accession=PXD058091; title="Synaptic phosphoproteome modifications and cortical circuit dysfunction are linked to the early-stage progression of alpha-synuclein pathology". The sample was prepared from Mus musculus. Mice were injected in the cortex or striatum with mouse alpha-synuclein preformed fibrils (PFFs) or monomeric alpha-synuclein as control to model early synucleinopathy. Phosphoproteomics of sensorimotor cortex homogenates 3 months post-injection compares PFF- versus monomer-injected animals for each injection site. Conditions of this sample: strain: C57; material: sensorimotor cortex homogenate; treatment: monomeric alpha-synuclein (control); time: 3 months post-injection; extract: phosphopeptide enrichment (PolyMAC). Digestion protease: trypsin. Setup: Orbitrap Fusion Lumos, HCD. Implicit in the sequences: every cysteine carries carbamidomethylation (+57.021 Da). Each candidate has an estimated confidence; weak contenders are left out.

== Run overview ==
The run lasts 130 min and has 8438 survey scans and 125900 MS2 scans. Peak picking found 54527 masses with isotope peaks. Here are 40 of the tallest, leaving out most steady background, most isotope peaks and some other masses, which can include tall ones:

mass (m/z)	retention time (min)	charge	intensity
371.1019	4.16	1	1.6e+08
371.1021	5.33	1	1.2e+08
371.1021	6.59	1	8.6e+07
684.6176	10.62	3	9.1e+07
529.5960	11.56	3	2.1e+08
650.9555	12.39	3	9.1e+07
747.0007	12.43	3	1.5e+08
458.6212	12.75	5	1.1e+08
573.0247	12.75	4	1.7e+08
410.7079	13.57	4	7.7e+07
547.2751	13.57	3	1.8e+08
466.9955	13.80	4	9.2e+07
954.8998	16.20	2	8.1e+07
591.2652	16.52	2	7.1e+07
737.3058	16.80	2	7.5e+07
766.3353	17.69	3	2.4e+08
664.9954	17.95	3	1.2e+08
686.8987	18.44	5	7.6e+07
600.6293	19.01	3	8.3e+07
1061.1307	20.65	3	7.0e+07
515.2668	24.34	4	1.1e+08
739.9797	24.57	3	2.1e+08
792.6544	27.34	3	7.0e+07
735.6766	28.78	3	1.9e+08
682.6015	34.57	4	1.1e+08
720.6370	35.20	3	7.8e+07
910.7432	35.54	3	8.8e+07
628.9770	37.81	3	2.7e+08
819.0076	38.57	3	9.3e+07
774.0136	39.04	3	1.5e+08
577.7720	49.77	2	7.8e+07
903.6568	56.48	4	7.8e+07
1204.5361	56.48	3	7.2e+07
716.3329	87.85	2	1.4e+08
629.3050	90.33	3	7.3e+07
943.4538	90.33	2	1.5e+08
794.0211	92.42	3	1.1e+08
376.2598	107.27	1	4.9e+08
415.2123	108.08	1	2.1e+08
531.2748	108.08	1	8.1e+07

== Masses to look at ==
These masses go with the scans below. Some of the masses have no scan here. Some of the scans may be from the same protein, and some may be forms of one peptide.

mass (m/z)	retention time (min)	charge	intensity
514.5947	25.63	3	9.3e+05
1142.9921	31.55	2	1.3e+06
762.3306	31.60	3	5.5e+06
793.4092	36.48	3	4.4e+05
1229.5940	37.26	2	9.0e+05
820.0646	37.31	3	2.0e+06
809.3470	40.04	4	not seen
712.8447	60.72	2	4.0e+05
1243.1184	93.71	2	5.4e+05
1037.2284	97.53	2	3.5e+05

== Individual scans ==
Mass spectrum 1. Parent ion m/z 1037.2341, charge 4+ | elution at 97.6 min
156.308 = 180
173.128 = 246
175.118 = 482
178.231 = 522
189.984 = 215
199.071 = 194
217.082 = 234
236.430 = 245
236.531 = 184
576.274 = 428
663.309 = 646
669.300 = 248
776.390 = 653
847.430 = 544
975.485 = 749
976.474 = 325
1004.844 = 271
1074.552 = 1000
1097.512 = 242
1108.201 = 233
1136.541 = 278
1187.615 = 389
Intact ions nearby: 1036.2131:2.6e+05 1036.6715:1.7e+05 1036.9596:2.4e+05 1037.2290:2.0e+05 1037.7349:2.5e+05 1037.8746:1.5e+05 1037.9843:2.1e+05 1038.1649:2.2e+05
Match: AASEQQADASGGDS[Phospho]PKDESKPPYSYAQLIVQAISSAQDR (0.30); AASEQQADASGGDSPKDES[Phospho]KPPYSYAQLIVQAISSAQDR (0.05); AASEQQADAS[Phospho]GGDSPKDESKPPYSYAQLIVQAISSAQDR (0.05); AASEQQADASGGDSPKDESKPPYS[Phospho]YAQLIVQAISSAQDR (0.05)
Localization is not certain.
Identified fragments (first sequence): 175.12 = y1, 199.07 = int SE-18, 217.08 = int SE, 576.27 = y5, 663.31 = y6, 776.39 = y7, 847.43 = y8, 975.49 = y9, 1074.55 = y10

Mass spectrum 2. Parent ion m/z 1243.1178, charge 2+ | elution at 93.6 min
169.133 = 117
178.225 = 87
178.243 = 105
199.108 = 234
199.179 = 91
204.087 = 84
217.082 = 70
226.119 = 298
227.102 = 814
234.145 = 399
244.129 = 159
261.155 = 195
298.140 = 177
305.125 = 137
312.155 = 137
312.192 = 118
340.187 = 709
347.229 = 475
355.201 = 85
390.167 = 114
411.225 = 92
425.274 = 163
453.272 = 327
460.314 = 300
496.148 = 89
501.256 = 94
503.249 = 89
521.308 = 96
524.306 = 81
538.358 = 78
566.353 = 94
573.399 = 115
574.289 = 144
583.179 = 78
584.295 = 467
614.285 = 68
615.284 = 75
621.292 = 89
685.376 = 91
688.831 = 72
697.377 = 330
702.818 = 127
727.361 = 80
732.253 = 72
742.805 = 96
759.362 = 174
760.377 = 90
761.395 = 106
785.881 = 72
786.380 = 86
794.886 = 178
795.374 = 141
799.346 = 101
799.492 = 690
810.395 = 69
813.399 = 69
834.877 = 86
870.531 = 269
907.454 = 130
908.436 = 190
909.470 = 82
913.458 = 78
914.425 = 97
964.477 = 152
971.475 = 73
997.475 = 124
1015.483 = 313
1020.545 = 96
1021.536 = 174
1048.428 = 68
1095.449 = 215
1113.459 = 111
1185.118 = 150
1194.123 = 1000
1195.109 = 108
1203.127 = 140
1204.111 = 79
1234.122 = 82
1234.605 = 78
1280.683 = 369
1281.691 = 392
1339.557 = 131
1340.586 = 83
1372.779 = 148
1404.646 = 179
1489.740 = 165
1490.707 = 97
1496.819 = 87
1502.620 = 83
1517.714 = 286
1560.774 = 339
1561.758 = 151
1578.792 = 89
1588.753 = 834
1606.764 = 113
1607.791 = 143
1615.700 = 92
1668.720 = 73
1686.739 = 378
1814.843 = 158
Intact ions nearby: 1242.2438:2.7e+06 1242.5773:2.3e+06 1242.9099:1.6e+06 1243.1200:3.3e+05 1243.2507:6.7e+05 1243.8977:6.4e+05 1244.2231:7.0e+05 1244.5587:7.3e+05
Match: GRTWT[Phospho]LCGTPEYLAPEIILSK (0.95)
Identified fragments: 199.11 = int TP, 227.10 = int PE, 234.15 = y2, 298.14 = int APE, 340.19 = int PEI, 347.23 = y3, 390.17 = int PEY, 411.23 = int LAPE, 453.27 = int PEII, 460.31 = y4, 501.26 = b4, 503.25 = int PEYL, 566.35 = int PEIIL, 573.40 = y5, 574.29 = int PEYLA, 584.30 = b5-98, 621.29 = b11-98(2+), 697.38 = b6-98, 702.82 = b12-98(2+), 742.81 = b12-18(2+), 759.36 = b13-98(2+), 794.89 = b14-98(2+), 799.35 = b13-18(2+), 799.49 = y7, 870.53 = y8, 914.43 = b8-98, 964.48 = b17-98(2+), 1015.48 = b9-98, 1095.45 = b9-18, 1113.46 = b9, 1194.12 = p-98(2+), 1234.12 = p-18(2+), 1234.61 = p-17(2+), 1339.56 = b11, 1372.78 = y12, 1404.65 = b12-98, 1502.62 = b12, 1517.71 = b13-98, 1588.75 = b14-98, 1615.70 = b13, 1668.72 = b14-18, 1686.74 = b14, 1814.84 = b16-98

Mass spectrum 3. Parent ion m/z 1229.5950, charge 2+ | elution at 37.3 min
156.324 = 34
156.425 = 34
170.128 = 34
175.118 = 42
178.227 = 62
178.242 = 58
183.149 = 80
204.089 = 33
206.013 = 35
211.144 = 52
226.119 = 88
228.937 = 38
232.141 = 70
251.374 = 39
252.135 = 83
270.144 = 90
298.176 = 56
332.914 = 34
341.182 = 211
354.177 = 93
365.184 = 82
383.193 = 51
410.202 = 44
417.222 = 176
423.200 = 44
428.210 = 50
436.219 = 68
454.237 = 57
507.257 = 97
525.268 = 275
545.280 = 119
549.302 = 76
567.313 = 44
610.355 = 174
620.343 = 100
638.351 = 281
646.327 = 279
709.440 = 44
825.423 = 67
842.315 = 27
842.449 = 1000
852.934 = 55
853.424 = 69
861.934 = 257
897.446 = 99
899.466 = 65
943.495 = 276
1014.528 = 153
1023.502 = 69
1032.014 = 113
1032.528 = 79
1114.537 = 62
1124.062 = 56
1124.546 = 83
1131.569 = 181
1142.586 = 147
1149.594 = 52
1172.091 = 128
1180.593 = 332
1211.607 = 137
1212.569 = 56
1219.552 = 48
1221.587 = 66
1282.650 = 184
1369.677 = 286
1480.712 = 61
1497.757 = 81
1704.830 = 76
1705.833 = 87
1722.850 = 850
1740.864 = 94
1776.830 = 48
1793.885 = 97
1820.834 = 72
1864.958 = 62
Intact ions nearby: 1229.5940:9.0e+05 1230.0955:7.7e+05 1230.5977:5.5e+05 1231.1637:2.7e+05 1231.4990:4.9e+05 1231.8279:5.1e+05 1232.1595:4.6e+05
Match: LPSPTAAPQQSAS[Phospho]QATPVTQGQGR (0.99)
Identified fragments: 175.12 = y1, 183.15 = a2, 211.14 = b2, 226.12 = int PQ, 232.14 = y2, 252.14 = int PTA-18, 270.14 = int PTA, 298.18 = b3, 341.18 = int PTAA, 354.18 = int PQQ, 383.19 = int PSPT, 417.22 = y4, 525.27 = int PSPTAA, 545.28 = y5, 549.30 = b6-18, 567.31 = b6, 610.36 = a7, 620.34 = b7-18, 638.35 = b7, 646.33 = y6, 825.42 = y8-17, 842.45 = y8, 861.93 = y17-98(2+), 897.45 = y18-98(2+), 943.50 = y9, 1014.53 = y10, 1032.01 = y21-98(2+), 1124.06 = y23-98(2+), 1131.57 = b12-18, 1142.59 = y11, 1149.59 = b12, 1180.59 = p-98(2+), 1211.61 = y12-98, 1282.65 = y13-98, 1369.68 = y14-98, 1722.85 = y17-98, 1793.89 = y18-98, 1820.83 = y17

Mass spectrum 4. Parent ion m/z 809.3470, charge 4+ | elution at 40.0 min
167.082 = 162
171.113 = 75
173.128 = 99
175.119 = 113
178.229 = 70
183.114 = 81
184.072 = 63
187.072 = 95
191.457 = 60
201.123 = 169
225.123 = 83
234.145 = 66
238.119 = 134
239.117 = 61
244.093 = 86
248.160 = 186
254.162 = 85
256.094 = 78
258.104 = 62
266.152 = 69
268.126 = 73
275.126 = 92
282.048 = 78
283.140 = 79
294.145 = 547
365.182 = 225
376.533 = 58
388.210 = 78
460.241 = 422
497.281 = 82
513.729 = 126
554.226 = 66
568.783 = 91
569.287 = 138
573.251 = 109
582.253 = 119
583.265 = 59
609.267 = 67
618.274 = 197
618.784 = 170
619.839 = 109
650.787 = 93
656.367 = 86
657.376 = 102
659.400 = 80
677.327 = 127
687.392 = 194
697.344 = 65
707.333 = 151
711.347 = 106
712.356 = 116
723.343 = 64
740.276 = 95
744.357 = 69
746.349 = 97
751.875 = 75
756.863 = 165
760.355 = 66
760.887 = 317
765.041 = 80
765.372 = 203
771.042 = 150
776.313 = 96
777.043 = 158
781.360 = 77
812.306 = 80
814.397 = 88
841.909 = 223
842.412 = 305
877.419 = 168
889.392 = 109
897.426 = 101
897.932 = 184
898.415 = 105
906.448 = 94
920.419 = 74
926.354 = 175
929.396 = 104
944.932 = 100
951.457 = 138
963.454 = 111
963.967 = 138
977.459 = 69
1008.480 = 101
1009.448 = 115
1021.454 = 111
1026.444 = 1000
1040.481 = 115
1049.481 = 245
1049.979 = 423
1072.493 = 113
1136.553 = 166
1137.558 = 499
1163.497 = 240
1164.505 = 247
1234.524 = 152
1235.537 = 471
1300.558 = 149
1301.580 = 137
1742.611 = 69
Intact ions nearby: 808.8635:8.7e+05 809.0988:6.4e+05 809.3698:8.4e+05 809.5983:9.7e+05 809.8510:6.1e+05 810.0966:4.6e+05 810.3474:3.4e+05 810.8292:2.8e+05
Match: GGS[Phospho]PTGDGEEGLGDDQGLVIHHPAEEQCHR (0.85)
Identified fragments: 175.12 = y1, 184.07 = b3-98, 282.05 = b3, 388.21 = int IHH, 513.73 = y8(2+), 554.23 = b7-98, 573.25 = y9-18(2+), 582.25 = y9(2+), 650.79 = y10(2+), 707.33 = y11(2+), 740.28 = b9-98, 756.86 = y12(2+), 841.91 = y14(2+), 842.41 = y14(2+) isotope, 897.43 = y15-17(2+), 897.93 = y15-17(2+) isotope, 926.35 = b11-98, 929.40 = y7, 963.45 = y16(2+), 1026.44 = y8, 1040.48 = y18-18(2+), 1049.48 = y18(2+), 1049.98 = y18(2+) isotope, 1163.50 = y9, 1164.51 = y9 isotope, 1300.56 = y10

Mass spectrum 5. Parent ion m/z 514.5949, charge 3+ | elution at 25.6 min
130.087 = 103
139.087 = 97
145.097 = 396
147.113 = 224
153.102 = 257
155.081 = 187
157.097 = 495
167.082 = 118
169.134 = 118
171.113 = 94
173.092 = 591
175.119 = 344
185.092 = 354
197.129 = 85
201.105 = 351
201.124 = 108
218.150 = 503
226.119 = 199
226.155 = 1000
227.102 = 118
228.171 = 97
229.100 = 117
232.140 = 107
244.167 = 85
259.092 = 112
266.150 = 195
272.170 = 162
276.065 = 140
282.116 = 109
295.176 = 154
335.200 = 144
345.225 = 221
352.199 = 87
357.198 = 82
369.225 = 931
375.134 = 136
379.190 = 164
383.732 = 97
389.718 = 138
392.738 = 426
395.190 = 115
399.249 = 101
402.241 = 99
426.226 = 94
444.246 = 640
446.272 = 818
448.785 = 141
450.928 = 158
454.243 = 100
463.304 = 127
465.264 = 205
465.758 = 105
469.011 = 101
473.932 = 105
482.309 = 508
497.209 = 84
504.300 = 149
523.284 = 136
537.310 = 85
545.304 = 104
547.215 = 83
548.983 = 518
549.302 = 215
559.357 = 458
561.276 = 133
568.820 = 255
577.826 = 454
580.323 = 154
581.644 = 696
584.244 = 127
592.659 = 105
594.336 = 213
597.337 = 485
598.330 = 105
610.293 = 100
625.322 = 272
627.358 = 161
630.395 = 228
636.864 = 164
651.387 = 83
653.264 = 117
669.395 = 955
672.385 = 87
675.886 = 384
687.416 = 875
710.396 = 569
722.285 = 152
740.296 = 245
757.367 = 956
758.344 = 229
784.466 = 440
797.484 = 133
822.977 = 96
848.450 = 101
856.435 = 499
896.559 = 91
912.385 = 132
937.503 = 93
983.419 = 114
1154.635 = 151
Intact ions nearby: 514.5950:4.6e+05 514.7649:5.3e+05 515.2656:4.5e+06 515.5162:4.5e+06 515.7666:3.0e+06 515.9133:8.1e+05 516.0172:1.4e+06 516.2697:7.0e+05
Match: GSHSQSSSPGALTLGR (0.99)
Identified fragments: 175.12 = y1, 226.12 = int PGA, 232.14 = y2, 282.12 = b3, 345.23 = y3, 383.73 = y8-18(2+), 392.74 = y8(2+), 446.27 = y4, 497.21 = b5, 523.28 = y11(2+), 559.36 = y5, 584.24 = b6, 630.40 = y6, 653.26 = b7-18, 669.40 = y7-18, 687.42 = y7, 740.30 = b8-18, 784.47 = y8, 912.39 = b10, 983.42 = b11

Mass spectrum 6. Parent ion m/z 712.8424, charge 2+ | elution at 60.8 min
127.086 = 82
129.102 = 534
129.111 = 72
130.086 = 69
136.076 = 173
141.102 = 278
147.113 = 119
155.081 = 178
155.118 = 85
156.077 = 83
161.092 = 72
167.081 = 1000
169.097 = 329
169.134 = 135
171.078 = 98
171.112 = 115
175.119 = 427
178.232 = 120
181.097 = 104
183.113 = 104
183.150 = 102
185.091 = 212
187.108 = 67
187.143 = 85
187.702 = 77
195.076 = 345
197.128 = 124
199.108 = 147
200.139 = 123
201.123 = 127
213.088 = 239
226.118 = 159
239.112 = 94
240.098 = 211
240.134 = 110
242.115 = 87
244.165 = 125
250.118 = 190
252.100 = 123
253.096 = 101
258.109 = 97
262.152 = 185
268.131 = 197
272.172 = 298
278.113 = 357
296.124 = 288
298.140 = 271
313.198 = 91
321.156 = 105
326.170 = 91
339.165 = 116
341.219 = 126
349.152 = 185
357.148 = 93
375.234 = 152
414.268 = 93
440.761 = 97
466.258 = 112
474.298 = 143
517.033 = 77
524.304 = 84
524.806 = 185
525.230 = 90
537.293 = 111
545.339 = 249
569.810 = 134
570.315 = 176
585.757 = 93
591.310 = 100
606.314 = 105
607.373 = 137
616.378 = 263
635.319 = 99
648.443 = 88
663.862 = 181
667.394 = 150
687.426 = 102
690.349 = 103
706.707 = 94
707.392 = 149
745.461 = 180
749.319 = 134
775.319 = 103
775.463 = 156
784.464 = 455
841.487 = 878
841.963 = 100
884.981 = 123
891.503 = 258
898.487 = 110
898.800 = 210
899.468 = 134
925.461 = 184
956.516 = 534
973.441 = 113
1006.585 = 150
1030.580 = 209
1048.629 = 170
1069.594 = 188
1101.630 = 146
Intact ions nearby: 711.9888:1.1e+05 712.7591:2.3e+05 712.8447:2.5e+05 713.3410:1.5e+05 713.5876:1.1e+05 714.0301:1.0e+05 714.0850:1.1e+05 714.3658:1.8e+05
Match: TS[Phospho]SLDGPAAAVLSR (0.55); TSS[Phospho]LDGPAAAVLSR (0.25); T[Phospho]SSLDGPAAAVLSR (0.15)
Localization is not certain.
Identified fragments (first sequence): 171.08 = b2-98, 175.12 = y1, 226.12 = int GPA, 240.13 = int PAA, 258.11 = b3-98, 262.15 = y2, 375.23 = y3, 474.30 = y4, 545.34 = y5, 569.81 = y12-18(2+), 570.32 = y12-17(2+), 616.38 = y6, 663.86 = p-98(2+), 687.43 = y7, 784.46 = y8, 841.49 = y9, 956.52 = y10, 1069.59 = y11

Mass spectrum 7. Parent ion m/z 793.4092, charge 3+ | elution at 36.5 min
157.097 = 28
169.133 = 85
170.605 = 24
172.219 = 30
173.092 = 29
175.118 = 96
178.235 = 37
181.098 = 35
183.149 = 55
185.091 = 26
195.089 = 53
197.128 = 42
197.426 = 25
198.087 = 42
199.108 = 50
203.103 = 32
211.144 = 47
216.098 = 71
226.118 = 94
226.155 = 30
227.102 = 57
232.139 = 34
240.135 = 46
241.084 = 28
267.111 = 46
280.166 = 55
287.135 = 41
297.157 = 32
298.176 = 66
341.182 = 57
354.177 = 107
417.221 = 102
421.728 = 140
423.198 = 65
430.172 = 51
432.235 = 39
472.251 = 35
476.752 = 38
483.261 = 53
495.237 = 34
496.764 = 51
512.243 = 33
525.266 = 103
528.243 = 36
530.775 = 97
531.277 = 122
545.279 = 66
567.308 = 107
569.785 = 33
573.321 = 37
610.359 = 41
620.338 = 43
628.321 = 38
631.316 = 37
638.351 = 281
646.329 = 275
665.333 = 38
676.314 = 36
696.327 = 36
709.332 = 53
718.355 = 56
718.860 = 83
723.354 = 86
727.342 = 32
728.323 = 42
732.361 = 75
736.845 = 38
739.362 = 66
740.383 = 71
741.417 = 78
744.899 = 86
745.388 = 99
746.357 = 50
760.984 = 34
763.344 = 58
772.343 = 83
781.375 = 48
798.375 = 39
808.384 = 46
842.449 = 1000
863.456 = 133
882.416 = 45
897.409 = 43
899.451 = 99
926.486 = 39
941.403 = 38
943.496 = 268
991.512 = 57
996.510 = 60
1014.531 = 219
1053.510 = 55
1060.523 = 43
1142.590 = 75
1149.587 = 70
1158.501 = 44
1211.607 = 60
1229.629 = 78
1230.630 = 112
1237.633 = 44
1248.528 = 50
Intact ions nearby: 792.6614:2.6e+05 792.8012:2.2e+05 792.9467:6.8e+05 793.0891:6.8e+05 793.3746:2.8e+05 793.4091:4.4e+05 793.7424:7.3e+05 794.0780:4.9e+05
Compared with scan 3, the neutral mass is about 79.97 Da lighter. Shared peaks include scan 3's y2, y4, y5, y6, y8, y9, y10 and y11.
Match: LPSPTAAPQQSASQATPVTQGQGR (0.99)
Identified fragments: 157.10 = int PS-28, 169.13 = int PV-28, 173.09 = int TA, 175.12 = y1, 181.10 = int PT-18, 183.15 = a2, 185.09 = int PS, 197.13 = int PV, 198.09 = int QS-18, 199.11 = int PT, 211.14 = b2, 216.10 = int QS, 226.12 = int PQ, 232.14 = y2, 240.14 = int AAP, 280.17 = b3-18, 287.14 = int QSA, 297.16 = int APQ, 298.18 = b3, 341.18 = int PTAA, 354.18 = int PQQ, 417.22 = y4, 421.73 = y8(2+), 472.25 = y9(2+), 512.24 = int PQQSA, 525.27 = int PSPTAA, 545.28 = y5, 567.31 = b6, 610.36 = a7, 620.34 = b7-18, 628.32 = y6-18, 638.35 = b7, 646.33 = y6, 745.39 = y7, 842.45 = y8, 863.46 = b9, 943.50 = y9, 991.51 = b10, 996.51 = y10-18, 1014.53 = y10, 1142.59 = y11, 1149.59 = b12, 1211.61 = y12-18, 1229.63 = y12, 1230.63 = y12 isotope

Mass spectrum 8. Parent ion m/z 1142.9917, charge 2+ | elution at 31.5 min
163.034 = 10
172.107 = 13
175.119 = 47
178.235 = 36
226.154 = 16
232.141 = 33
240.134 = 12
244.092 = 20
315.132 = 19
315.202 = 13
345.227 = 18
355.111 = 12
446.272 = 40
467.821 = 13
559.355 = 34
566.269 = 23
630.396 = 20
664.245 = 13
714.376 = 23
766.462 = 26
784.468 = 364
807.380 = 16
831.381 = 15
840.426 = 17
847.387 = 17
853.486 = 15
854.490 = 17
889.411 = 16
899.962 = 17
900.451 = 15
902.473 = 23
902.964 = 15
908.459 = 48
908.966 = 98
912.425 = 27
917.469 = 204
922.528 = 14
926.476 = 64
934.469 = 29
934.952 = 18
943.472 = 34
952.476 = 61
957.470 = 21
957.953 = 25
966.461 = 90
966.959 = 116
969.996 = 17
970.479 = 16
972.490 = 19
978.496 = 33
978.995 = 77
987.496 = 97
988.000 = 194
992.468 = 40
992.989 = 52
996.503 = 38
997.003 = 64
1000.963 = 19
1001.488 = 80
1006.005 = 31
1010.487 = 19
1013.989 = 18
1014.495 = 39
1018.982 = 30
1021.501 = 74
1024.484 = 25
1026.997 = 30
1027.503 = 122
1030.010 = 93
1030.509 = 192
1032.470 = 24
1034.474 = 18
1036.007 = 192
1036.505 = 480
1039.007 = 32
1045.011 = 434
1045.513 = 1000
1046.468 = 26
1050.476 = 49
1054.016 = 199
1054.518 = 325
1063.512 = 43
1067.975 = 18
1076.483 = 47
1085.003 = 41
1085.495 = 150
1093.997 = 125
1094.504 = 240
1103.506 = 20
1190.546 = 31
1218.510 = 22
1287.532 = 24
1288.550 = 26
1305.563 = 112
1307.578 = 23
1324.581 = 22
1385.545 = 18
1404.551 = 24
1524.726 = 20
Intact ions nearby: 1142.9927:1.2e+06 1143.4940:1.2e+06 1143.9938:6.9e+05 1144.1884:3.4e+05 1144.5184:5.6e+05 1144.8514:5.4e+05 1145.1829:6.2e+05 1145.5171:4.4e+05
Relative to scan 5, the neutral mass is about 743.21 Da heavier. The peaks in common include scan 5's y1, y2, y3, y4, y5, y6 and y8.
Match: DAS[Phospho]PGRGSHSQSSS[Phospho]PGALTLGR (0.90)
Identified fragments: 175.12 = y1, 232.14 = y2, 345.23 = y3, 446.27 = y4, 559.36 = y5, 566.27 = b6-98, 630.40 = y6, 664.25 = b6, 766.46 = y8-18, 784.47 = y8, 840.43 = y17-98(2+), 847.39 = b9-98, 853.49 = y9-98, 854.49 = y9-98 isotope, 889.41 = y17(2+), 917.47 = y19-98(2+), 957.47 = y19-18(2+), 957.95 = y19-17(2+), 966.46 = y19(2+), 966.96 = y19(2+) isotope, 1000.96 = y20-98(2+), 1036.51 = y21-98(2+), 1076.48 = y21-18(2+), 1085.50 = y21(2+), 1094.00 = p-98(2+), 1094.50 = p-98(2+) isotope

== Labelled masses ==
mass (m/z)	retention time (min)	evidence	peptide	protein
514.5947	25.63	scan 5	GSHSQSSSPGALTLGR	Syn1
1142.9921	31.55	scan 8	DAS[Phospho]PGRGSHSQSSS[Phospho]PGALTLGR	Syn1
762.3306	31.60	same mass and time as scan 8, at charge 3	DAS[Phospho]PGRGSHSQSSS[Phospho]PGALTLGR	Syn1
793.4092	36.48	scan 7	LPSPTAAPQQSASQATPVTQGQGR	Syn1
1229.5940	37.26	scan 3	LPSPTAAPQQSAS[Phospho]QATPVTQGQGR	Syn1
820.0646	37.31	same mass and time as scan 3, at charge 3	LPSPTAAPQQSAS[Phospho]QATPVTQGQGR	Syn1
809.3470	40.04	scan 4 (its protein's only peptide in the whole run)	GGS[Phospho]PTGDGEEGLGDDQGLVIHHPAEEQCHR	Expressed sequence AI854703 (Q8BIN3) (rests on one peptide)
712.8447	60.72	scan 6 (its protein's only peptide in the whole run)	TS[Phospho]SLDGPAAAVLSR (site uncertain)	Arhgap22 (rests on one peptide)
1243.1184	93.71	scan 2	GRTWT[Phospho]LCGTPEYLAPEIILSK	Prkaca (or a close relative)
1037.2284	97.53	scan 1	AASEQQADASGGDS[Phospho]PKDESKPPYSYAQLIVQAISSAQDR (only a guess)	Foxk1, if the peptide is right

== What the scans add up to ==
- Scans 3, 5, 7 and 8: 3 peptides of Synapsin-1 (Syn1, O88935). These scans cover residues 425-446 and 508-531 of its 706 residues.